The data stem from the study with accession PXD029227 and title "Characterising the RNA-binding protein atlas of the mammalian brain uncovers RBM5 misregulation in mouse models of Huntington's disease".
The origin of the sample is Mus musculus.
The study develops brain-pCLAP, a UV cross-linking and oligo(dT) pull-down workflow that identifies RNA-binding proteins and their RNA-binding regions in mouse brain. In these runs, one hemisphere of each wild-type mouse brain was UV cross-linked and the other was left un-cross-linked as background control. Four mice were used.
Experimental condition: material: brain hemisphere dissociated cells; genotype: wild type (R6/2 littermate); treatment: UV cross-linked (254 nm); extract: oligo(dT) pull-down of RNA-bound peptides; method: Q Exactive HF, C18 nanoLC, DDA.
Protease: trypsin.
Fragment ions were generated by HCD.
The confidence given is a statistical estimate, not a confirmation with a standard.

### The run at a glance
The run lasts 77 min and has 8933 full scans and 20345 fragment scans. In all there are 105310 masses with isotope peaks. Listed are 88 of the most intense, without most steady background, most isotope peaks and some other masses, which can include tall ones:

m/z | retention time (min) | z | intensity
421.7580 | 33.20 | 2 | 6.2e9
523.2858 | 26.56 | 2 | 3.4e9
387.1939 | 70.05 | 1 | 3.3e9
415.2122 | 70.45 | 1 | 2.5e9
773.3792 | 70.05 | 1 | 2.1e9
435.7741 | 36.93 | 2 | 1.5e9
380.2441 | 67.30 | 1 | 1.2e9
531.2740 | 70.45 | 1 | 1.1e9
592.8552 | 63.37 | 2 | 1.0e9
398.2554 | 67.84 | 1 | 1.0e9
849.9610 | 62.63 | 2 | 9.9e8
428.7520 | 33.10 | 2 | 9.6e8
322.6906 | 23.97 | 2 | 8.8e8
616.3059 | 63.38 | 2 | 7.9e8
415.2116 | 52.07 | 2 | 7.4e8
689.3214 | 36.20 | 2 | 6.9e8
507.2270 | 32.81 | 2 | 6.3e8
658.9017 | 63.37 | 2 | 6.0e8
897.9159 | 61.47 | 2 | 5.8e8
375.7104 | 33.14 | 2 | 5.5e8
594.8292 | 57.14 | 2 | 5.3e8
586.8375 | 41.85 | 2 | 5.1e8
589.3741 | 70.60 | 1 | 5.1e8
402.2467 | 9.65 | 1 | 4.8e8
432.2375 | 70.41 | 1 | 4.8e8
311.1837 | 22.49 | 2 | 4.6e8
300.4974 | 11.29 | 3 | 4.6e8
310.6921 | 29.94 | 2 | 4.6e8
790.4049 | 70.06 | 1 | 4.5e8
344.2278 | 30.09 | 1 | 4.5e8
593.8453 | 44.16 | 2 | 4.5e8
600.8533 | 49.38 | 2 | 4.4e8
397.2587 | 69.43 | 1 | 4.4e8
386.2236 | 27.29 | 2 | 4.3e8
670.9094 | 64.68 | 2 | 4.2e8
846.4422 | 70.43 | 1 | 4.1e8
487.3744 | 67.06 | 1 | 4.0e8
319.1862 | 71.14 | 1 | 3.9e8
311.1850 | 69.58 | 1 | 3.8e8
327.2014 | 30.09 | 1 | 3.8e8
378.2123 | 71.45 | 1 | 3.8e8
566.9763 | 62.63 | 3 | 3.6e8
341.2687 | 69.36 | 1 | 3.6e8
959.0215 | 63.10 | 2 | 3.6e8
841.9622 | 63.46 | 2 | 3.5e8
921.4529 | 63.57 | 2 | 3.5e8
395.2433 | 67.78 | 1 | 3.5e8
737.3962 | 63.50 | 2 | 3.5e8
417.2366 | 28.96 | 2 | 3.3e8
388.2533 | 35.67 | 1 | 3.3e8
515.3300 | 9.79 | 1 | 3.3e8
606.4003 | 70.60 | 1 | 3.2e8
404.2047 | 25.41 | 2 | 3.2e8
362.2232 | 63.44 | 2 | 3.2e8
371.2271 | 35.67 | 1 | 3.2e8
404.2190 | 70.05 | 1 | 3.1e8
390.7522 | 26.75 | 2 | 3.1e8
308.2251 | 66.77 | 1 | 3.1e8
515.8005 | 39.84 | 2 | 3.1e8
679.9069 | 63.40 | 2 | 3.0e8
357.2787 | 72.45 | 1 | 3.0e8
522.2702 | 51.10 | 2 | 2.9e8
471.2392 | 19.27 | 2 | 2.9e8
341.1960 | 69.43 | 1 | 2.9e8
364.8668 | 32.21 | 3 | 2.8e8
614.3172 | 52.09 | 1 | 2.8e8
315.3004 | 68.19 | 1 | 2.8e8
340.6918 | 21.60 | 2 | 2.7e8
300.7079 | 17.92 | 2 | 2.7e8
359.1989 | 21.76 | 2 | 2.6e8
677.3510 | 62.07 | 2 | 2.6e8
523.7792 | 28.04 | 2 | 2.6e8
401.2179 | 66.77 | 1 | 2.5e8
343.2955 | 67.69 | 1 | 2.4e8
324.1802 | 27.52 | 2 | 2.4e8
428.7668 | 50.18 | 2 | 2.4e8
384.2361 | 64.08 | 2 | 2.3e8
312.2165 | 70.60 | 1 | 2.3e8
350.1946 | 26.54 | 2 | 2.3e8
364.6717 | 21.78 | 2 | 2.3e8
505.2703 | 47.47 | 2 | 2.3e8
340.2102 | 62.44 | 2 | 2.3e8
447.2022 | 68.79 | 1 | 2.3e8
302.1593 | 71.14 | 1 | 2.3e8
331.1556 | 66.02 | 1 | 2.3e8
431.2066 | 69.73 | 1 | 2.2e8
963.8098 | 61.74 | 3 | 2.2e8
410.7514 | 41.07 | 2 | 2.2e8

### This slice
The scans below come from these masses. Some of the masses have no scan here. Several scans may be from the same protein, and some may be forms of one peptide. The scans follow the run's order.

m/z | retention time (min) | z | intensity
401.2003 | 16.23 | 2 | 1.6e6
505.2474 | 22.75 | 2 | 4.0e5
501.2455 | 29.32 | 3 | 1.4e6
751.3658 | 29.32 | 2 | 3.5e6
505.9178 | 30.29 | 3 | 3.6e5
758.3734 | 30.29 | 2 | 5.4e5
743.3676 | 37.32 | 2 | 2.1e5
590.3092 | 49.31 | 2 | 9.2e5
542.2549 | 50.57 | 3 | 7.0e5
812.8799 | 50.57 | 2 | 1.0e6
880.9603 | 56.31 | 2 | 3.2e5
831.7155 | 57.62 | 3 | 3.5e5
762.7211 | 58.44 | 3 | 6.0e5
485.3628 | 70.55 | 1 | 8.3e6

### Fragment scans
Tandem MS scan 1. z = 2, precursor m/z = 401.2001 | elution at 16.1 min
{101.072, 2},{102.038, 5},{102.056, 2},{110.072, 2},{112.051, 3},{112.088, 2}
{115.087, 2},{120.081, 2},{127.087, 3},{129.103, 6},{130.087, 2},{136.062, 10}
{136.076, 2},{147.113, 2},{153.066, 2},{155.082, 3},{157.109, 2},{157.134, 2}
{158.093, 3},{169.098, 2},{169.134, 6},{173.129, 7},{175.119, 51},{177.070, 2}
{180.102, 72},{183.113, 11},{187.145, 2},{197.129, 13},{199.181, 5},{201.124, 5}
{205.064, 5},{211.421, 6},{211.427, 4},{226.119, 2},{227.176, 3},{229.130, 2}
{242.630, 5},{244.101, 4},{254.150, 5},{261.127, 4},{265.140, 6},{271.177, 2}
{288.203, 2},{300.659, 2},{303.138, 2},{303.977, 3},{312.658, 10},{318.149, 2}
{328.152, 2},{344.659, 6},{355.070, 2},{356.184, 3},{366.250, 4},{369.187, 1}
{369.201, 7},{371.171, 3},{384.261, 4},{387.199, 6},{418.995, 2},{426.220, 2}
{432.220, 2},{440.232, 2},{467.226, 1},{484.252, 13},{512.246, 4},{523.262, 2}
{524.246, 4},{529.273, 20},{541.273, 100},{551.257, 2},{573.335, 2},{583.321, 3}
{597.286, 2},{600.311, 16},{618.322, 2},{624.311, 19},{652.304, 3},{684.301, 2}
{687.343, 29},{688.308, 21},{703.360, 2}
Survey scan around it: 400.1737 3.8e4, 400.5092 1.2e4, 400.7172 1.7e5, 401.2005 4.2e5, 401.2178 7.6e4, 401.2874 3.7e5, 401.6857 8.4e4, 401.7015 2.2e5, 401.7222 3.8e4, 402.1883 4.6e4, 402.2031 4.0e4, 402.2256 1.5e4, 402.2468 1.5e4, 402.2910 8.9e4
What it could be: {"IM[+15.9949]GPPDR": "99%"}
Peak labels: 112.09 [imm R-NH3], 157.11 [y1-H2O], 158.09 [y1-NH3], 175.12 [y1], 197.13 [b2-CH4SO], 242.63 [y4^2], 254.15 [b3-CH4SO], 261.13 [b2], 312.66 [y6-CH4SO^2], 318.15 [b3], 344.66 [y6^2], 369.19 [y3-H2O], 369.20 [parent-CH4SO^2], 387.20 [y3], 467.23 [y4-NH3], 484.25 [y4], 523.26 [y5-H2O], 524.25 [y5-NH3], 541.27 [y5], 624.31 [y6-CH4SO], 688.31 [y6]

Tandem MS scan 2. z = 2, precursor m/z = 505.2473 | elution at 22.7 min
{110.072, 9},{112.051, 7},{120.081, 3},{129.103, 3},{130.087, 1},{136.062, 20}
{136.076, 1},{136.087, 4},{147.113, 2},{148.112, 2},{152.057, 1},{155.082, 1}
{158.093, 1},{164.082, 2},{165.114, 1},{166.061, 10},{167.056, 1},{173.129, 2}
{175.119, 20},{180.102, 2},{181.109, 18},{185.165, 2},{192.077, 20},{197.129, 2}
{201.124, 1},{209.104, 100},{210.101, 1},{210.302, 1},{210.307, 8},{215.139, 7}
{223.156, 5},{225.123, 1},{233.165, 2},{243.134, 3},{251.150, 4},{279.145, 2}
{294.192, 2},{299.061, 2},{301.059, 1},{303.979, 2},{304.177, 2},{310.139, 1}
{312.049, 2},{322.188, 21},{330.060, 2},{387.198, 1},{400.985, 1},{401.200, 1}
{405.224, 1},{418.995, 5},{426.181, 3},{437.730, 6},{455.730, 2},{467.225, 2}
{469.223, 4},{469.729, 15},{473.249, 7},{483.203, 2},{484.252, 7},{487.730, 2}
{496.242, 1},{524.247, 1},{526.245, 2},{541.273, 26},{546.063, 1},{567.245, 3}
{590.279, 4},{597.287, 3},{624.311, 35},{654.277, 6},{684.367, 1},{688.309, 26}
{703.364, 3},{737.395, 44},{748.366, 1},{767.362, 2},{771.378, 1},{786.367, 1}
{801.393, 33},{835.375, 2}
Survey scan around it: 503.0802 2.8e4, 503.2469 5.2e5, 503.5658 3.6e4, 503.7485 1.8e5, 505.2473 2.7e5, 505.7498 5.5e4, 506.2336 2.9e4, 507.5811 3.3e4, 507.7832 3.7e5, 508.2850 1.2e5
Relative to scan 1, the neutral mass is about 208.09 Da heavier. The peaks in common include scan 1's y1, y3, y4, y5 and y6. Moved by the same mass: scan 1's b2 to 469.22 (b4 here), b3 to 526.25 (b5 here).
What it could be: {"AHIM[+15.9949]GPPDR": "99%"}
Peak labels: 110.07 [imm H], 155.08 [int(GP)], 158.09 [y1-NH3], 175.12 [y1], 181.11 [a2], 209.10 [b2], 223.16 [int(HI-CO)], 251.15 [int(HI)], 294.19 [a3], 304.18 [b3-H2O], 310.14 [int(PPD)], 322.19 [b3], 387.20 [y3], 401.20 [y7^2], 405.22 [b4-CH4SO], 437.73 [y8-CH4SO^2], 467.23 [y4-NH3], 469.22 [b4], 469.73 [y8^2], 473.25 [parent-CH4SO^2], 484.25 [y4], 496.24 [parent-H2O^2], 524.25 [y5-NH3], 526.25 [b5], 541.27 [y5], 624.31 [y6-CH4SO], 688.31 [y6], 737.40 [y7-CH4SO], 771.38 [b8-CH4SO], 801.39 [y7], 835.38 [b8]

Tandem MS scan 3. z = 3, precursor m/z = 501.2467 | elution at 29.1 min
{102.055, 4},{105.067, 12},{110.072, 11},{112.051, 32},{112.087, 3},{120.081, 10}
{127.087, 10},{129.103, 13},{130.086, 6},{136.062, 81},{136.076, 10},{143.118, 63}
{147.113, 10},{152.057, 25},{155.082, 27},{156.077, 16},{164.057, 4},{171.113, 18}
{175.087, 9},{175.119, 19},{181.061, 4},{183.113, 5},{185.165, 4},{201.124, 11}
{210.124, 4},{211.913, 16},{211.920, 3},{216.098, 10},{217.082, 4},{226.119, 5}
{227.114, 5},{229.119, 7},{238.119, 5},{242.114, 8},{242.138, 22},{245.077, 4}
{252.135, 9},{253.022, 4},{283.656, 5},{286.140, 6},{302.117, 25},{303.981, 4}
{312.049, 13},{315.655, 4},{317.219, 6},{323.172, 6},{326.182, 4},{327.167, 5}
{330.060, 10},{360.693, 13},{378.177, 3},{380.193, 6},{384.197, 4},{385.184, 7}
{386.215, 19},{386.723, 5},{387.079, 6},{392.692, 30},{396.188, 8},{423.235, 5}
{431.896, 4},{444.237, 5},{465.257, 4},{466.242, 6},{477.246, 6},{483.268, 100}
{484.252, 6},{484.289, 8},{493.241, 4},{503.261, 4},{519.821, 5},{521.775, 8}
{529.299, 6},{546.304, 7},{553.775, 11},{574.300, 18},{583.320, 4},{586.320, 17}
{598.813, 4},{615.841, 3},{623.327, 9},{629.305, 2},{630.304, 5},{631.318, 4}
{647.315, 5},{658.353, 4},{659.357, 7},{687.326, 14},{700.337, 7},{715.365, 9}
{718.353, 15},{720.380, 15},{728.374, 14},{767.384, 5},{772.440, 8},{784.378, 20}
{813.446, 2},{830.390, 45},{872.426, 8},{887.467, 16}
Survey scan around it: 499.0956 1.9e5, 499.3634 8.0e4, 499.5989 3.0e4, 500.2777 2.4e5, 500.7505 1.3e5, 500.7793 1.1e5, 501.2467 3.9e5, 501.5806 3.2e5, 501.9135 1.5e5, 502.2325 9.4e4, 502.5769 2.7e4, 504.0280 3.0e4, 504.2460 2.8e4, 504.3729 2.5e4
What it could be: {"SGPPGPPGAPGM[+15.9949]PPGGR": "99%"}
Peak labels: 112.09 [imm R-NH3], 175.12 [y1], 226.12 [int(PGA)], 242.11 [b3], 242.14 [y5^2], 252.14 [int(GPP)], 283.66 [y6-CH4SO^2], 302.12 [int(PGM[+15.9949])], 315.66 [y6^2], 323.17 [int(PPGA)], 360.69 [y8-CH4SO^2], 378.18 [b5-H2O], 380.19 [int(PGAPG)], 386.22 [y4], 392.69 [y8^2], 396.19 [b5], 466.24 [y5-NH3], 477.25 [int(PGPPGA)], 483.27 [y5], 493.24 [b6], 503.26 [int(PPGPPG)], 521.78 [y12-CH4SO^2], 553.78 [y12^2], 623.33 [y7-CH4SO], 629.31 [b8-H2O], 630.30 [y6], 647.32 [b8], 687.33 [y7], 700.34 [b9-H2O], 718.35 [b9], 720.38 [y8-CH4SO], 784.38 [y8], 872.43 [b11]

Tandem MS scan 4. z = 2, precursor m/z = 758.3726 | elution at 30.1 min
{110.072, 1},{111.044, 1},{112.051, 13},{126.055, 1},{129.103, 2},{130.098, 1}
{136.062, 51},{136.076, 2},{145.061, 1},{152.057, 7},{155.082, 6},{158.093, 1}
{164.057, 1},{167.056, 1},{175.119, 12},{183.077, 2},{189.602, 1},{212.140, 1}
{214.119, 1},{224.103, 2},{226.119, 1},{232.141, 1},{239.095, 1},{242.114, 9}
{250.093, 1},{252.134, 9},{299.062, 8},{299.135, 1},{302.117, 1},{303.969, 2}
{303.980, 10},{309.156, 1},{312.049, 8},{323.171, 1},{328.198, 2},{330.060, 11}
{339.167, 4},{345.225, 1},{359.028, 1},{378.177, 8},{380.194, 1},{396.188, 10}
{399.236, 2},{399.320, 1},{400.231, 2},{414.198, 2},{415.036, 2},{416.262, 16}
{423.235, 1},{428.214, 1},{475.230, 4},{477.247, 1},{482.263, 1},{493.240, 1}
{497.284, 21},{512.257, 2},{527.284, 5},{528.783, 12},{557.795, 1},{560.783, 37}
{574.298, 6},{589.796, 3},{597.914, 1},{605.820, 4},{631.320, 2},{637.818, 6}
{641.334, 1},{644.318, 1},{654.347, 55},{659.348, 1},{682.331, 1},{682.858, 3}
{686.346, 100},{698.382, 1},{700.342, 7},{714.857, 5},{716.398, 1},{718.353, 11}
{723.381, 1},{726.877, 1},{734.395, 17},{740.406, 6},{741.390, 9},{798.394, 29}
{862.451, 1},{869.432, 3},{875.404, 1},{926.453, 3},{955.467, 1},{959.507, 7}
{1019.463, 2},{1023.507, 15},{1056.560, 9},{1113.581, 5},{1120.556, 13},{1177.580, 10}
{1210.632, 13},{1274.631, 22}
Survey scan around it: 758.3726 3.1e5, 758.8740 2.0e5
What it could be: unknown

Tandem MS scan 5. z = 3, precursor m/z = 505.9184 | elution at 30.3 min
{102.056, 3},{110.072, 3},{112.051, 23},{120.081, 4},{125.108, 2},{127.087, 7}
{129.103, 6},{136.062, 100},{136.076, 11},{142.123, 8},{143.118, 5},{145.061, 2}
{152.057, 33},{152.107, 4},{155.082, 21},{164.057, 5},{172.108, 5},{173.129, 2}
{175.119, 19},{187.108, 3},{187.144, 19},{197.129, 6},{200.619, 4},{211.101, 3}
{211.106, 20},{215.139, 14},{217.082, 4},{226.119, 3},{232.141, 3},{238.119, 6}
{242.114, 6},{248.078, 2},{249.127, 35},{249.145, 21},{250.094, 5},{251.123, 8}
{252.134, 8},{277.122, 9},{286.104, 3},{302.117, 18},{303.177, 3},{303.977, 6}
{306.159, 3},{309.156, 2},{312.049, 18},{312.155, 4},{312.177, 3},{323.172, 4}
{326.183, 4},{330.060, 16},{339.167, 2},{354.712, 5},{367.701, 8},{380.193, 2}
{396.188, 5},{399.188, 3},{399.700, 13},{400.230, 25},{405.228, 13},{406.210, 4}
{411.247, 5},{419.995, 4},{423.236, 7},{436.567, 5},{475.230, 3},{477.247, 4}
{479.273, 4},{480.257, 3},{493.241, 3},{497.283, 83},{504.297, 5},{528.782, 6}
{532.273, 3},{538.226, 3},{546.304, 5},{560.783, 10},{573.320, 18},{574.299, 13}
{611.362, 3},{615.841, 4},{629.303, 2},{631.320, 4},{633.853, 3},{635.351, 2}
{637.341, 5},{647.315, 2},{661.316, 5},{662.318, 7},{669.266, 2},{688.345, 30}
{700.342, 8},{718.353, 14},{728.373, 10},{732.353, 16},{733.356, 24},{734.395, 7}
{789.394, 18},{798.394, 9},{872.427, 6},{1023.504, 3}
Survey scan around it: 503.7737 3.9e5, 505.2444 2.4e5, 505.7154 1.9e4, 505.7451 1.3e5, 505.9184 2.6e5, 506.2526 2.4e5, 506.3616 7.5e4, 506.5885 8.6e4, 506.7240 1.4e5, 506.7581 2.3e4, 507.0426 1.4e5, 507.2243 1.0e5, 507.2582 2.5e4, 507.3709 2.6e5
What it could be: not identified

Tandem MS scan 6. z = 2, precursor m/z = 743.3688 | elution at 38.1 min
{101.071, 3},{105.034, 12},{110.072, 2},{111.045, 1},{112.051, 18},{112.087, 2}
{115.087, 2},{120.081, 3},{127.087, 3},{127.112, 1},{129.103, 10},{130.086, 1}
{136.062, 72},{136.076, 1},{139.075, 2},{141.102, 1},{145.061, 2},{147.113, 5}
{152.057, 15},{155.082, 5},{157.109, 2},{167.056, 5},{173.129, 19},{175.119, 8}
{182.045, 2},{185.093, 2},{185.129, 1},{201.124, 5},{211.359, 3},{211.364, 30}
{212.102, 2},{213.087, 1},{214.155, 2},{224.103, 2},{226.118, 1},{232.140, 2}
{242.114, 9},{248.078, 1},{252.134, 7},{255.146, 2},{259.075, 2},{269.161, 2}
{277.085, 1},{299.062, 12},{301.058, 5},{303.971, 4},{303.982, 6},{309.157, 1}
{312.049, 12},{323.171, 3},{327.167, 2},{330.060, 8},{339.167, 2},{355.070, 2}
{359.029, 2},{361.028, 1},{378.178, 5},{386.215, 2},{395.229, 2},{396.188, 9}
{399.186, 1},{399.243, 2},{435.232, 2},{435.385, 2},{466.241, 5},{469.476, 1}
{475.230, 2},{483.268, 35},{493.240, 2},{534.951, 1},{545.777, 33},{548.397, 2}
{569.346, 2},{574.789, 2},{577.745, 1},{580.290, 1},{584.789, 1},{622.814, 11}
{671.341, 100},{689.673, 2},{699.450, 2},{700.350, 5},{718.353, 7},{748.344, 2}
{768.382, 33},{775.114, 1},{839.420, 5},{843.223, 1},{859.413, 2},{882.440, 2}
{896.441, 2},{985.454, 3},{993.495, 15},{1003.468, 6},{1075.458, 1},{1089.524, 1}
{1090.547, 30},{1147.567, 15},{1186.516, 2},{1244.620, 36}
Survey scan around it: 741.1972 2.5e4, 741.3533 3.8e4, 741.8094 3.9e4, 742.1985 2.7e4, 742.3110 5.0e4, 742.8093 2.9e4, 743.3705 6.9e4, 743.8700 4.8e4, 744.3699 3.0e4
Against scan 3, this peptide measures about 16.00 Da lighter. The peaks in common include that scan's b3, b5, b6, b9, y1, y4 and y5. Shifted by that mass, divided by the ion's charge: scan 3's y8 to 768.38, y12^2 to 545.78.
What it could be: {"SGPPGPPGAPGMPPGGR": "99%"}
Peak labels: 112.09 [imm R-NH3], 127.09 [int(GP-CO)], 145.06 [b2], 155.08 [int(GP)], 157.11 [y1-H2O], 175.12 [y1], 212.10 [int(PGG)], 224.10 [b3-H2O], 226.12 [int(PGA)], 232.14 [y2], 242.11 [b3], 252.13 [int(GPP)], 309.16 [int(GPPG)], 323.17 [int(PPGA)], 339.17 [b4], 378.18 [b5-H2O], 386.22 [y4], 396.19 [b5], 466.24 [y5-NH3], 475.23 [b6-H2O], 483.27 [y5], 493.24 [b6], 545.78 [y12^2], 622.81 [y14^2], 718.35 [b9], 768.38 [y8], 839.42 [y9], 896.44 [y10], 985.45 [b12-H2O], 993.50 [y11], 1003.47 [b12], 1090.55 [y12], 1147.57 [y13], 1244.62 [y14]

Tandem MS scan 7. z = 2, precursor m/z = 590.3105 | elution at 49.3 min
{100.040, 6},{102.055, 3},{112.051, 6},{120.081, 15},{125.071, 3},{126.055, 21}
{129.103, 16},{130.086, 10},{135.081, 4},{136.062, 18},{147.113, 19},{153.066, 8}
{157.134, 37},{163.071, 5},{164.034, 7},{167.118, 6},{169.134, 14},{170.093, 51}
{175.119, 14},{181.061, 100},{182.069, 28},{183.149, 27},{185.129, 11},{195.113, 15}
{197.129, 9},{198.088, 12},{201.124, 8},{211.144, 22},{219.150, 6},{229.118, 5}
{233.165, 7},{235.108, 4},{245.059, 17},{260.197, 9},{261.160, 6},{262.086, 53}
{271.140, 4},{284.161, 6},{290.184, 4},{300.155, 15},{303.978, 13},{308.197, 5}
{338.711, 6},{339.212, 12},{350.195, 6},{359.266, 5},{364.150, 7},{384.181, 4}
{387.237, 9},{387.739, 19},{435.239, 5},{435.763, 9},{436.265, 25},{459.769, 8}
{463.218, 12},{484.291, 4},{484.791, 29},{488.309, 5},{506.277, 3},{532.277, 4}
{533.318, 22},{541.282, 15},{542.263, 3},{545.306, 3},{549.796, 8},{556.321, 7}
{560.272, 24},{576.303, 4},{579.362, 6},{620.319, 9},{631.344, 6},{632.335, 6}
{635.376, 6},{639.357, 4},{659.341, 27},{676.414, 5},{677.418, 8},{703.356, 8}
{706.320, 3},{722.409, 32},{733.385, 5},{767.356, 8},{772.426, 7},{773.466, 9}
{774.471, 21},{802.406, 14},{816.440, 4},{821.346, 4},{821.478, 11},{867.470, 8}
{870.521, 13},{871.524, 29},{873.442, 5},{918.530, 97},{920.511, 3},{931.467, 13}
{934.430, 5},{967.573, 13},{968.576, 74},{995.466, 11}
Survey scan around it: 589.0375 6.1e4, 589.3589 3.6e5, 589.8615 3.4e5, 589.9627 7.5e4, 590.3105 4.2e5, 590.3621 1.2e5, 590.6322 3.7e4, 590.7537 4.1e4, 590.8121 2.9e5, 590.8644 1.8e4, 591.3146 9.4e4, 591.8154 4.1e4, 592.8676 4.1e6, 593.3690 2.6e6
What it could be: {"NM[+15.9949]PVSFEVIK": "99%"}
Peak labels: 102.06 [imm E], 120.08 [imm F], 129.10 [y1-H2O], 130.09 [y1-NH3], 147.11 [y1], 198.09 [b2-CH4SO], 245.06 [b2-NH3], 260.20 [y2], 262.09 [b2], 284.16 [int(PVS)], 359.27 [y3], 364.15 [int(SFE)], 459.77 [y8^2], 463.22 [int(VSFE)], 488.31 [y4], 560.27 [int(PVSFE)], 635.38 [y5], 659.34 [int(PVSFEV)], 722.41 [y6], 821.35 [b7], 821.48 [y7], 918.53 [y8]

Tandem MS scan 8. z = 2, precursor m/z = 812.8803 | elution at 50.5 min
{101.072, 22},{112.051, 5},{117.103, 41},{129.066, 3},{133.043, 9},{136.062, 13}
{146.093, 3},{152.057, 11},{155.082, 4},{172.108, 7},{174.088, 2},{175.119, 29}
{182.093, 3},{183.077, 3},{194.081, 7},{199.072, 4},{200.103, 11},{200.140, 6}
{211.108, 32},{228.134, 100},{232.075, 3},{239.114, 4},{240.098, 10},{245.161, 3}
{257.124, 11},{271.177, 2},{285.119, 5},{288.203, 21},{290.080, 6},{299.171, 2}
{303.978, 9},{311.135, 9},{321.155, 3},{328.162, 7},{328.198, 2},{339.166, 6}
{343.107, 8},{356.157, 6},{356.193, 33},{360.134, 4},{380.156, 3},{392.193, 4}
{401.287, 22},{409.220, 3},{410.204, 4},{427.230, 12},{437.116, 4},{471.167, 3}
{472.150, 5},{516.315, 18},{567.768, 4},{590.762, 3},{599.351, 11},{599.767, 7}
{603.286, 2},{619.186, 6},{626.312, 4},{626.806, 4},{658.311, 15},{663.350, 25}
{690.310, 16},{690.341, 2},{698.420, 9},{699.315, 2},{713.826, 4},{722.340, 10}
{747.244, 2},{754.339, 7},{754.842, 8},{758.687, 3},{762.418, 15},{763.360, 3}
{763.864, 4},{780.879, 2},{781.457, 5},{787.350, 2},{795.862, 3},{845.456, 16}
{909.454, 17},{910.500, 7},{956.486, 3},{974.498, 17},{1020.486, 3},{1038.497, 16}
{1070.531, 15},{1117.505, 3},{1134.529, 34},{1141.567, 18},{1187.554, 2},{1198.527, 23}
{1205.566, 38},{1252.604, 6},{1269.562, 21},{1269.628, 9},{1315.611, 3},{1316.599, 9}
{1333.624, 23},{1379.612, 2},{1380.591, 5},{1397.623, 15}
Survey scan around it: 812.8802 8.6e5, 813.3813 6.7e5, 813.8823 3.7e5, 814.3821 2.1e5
What it could be: {"VQQAC[+57.0215]EM[+15.9949]VM[+15.9949]DILR": "99%"}
Peak labels: 101.07 [imm Q], 133.04 [imm C(cam)], 172.11 [int(QA-CO)], 175.12 [y1], 200.10 [int(QA)], 200.14 [a2], 211.11 [b2-NH3], 228.13 [b2], 232.08 [int(AC[+57.0215])], 257.12 [int(QQ)], 271.18 [y2-NH3], 288.20 [y2], 290.08 [int(C[+57.0215]E)], 328.16 [int(QQA)], 328.20 [a3], 339.17 [b3-NH3], 356.19 [b3], 360.13 [int(QAC[+57.0215])], 401.29 [y3], 409.22 [b4-H2O], 410.20 [b4-NH3], 427.23 [b4], 437.12 [int(C[+57.0215]EM[+15.9949])], 516.32 [y4], 567.77 [y9-CH4SO^2], 590.76 [y9-H2O^2], 599.35 [y5-CH4SO], 599.77 [y9^2], 663.35 [y5], 690.31 [y11-H2O^2], 698.42 [y6-CH4SO], 699.32 [y11^2], 754.34 [y12-H2O^2], 754.84 [y12-H2O^2 13C], 762.42 [y6], 780.88 [parent-CH4SO^2], 845.46 [y7-CH4SO], 909.45 [y7], 974.50 [y8-CH4SO], 1020.49 [y8-H2O], 1038.50 [y8], 1134.53 [y9-CH4SO], 1198.53 [y9], 1205.57 [y10-CH4SO], 1269.56 [y10], 1333.62 [y11-CH4SO], 1379.61 [y11-H2O], 1380.59 [y11-NH3], 1397.62 [y11]

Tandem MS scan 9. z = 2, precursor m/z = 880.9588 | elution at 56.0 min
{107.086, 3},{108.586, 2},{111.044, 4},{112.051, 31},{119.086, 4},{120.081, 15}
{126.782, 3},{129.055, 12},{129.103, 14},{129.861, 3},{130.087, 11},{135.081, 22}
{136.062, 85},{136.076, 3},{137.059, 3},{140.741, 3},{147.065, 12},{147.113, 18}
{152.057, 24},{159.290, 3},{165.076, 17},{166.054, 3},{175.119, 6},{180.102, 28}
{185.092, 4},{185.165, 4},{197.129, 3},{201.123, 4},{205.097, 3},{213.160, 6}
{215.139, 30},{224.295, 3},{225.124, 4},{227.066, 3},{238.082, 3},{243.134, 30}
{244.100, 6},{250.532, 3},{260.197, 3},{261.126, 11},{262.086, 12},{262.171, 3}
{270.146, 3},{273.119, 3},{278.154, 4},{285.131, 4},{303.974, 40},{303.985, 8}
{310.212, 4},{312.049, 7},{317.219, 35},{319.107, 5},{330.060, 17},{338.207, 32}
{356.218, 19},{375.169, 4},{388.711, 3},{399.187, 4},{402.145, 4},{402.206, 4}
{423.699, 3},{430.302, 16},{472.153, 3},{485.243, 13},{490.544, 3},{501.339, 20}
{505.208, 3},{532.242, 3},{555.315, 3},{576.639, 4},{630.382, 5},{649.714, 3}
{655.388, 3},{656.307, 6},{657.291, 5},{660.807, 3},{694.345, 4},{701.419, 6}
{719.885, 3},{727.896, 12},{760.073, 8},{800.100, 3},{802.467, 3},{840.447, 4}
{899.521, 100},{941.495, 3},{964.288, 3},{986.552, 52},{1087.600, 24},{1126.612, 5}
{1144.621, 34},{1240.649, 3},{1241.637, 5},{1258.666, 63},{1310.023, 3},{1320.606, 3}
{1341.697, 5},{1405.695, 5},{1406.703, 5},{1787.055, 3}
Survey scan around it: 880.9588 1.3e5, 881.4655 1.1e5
What it could be: {"ELLM[+15.9949]NGTSPTAEAIGLK": "99%"}
Peak labels: 129.10 [y1-H2O], 130.09 [y1-NH3], 147.11 [y1], 185.09 [int(SP)], 215.14 [a2], 225.12 [b2-H2O], 243.13 [b2], 260.20 [y2], 261.13 [int(LM[+15.9949])], 262.09 [int(M[+15.9949]N)], 270.15 [int(PTA)], 273.12 [int(NGT)], 317.22 [y3], 319.11 [int(M[+15.9949]NG)], 338.21 [b3-H2O], 356.22 [b3], 375.17 [int(LM[+15.9949]N)], 399.19 [int(PTAE)], 430.30 [y4], 485.24 [b4-H2O], 501.34 [y5], 630.38 [y6], 656.31 [b6-H2O], 657.29 [b6-NH3], 694.35 [y14-H2O^2], 701.42 [y7], 802.47 [y8], 899.52 [y9], 986.55 [y10], 1087.60 [y11], 1126.61 [y12-H2O], 1144.62 [y12], 1240.65 [y13-H2O], 1241.64 [y13-NH3], 1258.67 [y13], 1341.70 [y14-CH4SO], 1405.70 [y14], 1406.70 [y14 13C]

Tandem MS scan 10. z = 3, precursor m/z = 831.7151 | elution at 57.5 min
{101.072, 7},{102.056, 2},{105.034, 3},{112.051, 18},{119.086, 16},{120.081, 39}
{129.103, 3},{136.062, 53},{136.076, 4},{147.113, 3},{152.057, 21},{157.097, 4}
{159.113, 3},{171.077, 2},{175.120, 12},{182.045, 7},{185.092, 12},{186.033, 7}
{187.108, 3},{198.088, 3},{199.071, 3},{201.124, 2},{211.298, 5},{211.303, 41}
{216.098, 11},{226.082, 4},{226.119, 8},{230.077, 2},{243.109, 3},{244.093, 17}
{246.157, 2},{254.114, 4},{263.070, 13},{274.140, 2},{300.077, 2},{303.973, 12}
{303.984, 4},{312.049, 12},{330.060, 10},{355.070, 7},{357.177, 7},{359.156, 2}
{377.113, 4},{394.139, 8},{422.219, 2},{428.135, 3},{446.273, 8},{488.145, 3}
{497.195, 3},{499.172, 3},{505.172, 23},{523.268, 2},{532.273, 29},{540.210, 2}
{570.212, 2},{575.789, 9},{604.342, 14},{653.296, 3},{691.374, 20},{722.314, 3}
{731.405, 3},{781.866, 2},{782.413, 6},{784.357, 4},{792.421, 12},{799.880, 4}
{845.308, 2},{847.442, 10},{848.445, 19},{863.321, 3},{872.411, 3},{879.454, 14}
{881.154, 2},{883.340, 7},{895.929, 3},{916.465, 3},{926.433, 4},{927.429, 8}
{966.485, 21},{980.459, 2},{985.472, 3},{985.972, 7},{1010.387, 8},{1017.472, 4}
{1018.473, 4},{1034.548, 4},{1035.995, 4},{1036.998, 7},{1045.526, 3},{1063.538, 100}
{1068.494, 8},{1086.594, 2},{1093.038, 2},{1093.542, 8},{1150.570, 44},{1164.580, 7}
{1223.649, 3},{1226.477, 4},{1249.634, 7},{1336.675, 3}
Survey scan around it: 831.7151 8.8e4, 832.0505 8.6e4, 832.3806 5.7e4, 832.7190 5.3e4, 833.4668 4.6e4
What it could be: {"DM[+15.9949]NQPSSSFFSVSPSSTSSATVAR": "99%"}
Peak labels: 101.07 [imm Q], 120.08 [imm F], 157.10 [int(PS-CO)], 159.11 [int(SV-CO)], 175.12 [y1], 185.09 [int(PS)], 187.11 [int(SV)], 199.07 [b2-CH4SO], 201.12 [int(TV)], 226.12 [int(QP)], 243.11 [int(NQ)], 246.16 [y2], 263.07 [b2], 274.14 [int(SVS)], 359.16 [int(PSSS)], 377.11 [b3], 446.27 [y4], 488.15 [b4-NH3], 505.17 [b4], 523.27 [y11-H2O^2], 532.27 [y11^2], 575.79 [y12^2], 604.34 [y6], 653.30 [int(PSSSFF)], 691.37 [y7], 792.42 [y8], 845.31 [b8-H2O], 863.32 [b8], 879.45 [y9], 966.49 [y10], 985.97 [y20-H2O^2], 1010.39 [b9], 1045.53 [y11-H2O], 1063.54 [y11], 1150.57 [y12], 1226.48 [b11-H2O], 1249.63 [y13], 1336.68 [y14]
Another precursor seems to contribute: NELTYQM[+15.9949]EQDHNLQSVLQER (3+), giving 244.09 [b2], 357.18 [b3], 731.41 [y6], 1086.59 [y9], 1223.65 [y10]

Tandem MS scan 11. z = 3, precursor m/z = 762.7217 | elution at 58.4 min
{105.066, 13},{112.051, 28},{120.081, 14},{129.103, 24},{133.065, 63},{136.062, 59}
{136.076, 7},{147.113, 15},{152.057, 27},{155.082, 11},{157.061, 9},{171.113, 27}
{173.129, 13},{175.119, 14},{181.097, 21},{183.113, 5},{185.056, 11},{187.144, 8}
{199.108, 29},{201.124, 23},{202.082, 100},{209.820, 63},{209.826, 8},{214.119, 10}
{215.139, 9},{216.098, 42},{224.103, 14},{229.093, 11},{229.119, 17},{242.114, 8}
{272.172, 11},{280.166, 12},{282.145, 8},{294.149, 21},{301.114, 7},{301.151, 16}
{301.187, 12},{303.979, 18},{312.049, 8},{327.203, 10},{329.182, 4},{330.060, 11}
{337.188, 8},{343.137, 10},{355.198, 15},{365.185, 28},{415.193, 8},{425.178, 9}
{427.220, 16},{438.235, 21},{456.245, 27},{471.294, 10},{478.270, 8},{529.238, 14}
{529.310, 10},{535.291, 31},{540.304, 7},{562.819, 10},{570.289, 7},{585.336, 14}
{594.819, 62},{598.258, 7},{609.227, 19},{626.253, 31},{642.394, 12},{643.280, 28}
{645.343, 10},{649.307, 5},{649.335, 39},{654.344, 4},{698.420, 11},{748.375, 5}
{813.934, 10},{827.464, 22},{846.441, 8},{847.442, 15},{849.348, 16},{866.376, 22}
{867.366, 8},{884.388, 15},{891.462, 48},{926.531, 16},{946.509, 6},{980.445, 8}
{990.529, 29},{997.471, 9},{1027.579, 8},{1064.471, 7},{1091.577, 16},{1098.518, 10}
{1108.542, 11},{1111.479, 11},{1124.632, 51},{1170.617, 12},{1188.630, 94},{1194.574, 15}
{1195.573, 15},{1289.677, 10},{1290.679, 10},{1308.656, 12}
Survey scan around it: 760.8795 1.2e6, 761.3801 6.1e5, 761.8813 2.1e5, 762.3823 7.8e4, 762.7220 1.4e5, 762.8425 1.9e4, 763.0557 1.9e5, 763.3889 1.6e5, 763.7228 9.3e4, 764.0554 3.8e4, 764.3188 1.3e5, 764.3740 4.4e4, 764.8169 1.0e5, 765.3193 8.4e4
What it could be: {"SNVNNNPGSITPTVELNGLAM[+15.9949]K": "99%"}
Peak labels: 129.10 [y1-H2O], 147.11 [y1], 185.06 [b2-NH3], 202.08 [b2], 224.10 [int(PGS-H2O)], 242.11 [int(PGS)], 294.15 [y2], 301.15 [b3], 301.19 [y3-CH4SO], 343.14 [int(NNN)], 355.20 [int(PGSI)], 365.19 [y3], 415.19 [b4], 427.22 [int(PTVE)], 456.25 [int(VELN)], 471.29 [y5-CH4SO], 478.27 [y4], 529.24 [b5], 535.29 [y5], 540.30 [int(PTVEL)], 562.82 [y11-CH4SO^2], 585.34 [y6-CH4SO], 594.82 [y11^2], 626.25 [b6-NH3], 643.28 [b6], 645.34 [y12^2], 649.34 [y6], 654.34 [int(PTVELN)], 698.42 [y7-CH4SO], 827.46 [y8-CH4SO], 866.38 [b9-H2O], 867.37 [b9-NH3], 884.39 [b9], 891.46 [y8], 926.53 [y9-CH4SO], 980.45 [b10-NH3], 990.53 [y9], 997.47 [b10], 1027.58 [y10-CH4SO], 1091.58 [y10], 1098.52 [b11], 1124.63 [y11-CH4SO], 1170.62 [y11-H2O], 1188.63 [y11], 1195.57 [b12], 1289.68 [y12], 1290.68 [y12 13C]

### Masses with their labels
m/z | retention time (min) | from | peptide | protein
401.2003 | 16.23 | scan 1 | IM[+15.9949]GPPDR | Khsrp
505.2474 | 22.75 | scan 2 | AHIM[+15.9949]GPPDR | Khsrp
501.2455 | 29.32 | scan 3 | SGPPGPPGAPGM[+15.9949]PPGGR | Khsrp
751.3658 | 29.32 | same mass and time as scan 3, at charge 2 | SGPPGPPGAPGM[+15.9949]PPGGR | Khsrp
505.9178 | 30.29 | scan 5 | unassigned | -
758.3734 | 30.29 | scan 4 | unassigned | -
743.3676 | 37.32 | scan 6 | SGPPGPPGAPGMPPGGR | Khsrp
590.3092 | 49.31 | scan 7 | NM[+15.9949]PVSFEVIK | Stau2
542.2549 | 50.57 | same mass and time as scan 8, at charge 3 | VQQAC[+57.0215]EM[+15.9949]VM[+15.9949]DILR | Khsrp
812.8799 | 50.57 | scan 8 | VQQAC[+57.0215]EM[+15.9949]VM[+15.9949]DILR | Khsrp
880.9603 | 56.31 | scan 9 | ELLM[+15.9949]NGTSPTAEAIGLK | Stau2
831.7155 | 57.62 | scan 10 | DM[+15.9949]NQPSSSFFSVSPSSTSSATVAR | Stau2
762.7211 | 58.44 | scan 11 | SNVNNNPGSITPTVELNGLAM[+15.9949]K | Stau2
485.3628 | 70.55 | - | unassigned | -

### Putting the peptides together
- Scans 1, 2, 3, 6 and 8: 4 peptides of Far upstream element-binding protein 2 (Khsrp, Q3U0V1). These scans cover residues 293-305, 371-379 and 396-412 of its 748 residues.
- Scans 7, 9, 10 and 11: 4 peptides of Double-stranded RNA-binding protein Staufen homolog 2 (Stau2, Q8CJ67). These scans cover residues 85-106, 220-229 and 443-483 of its 570 residues.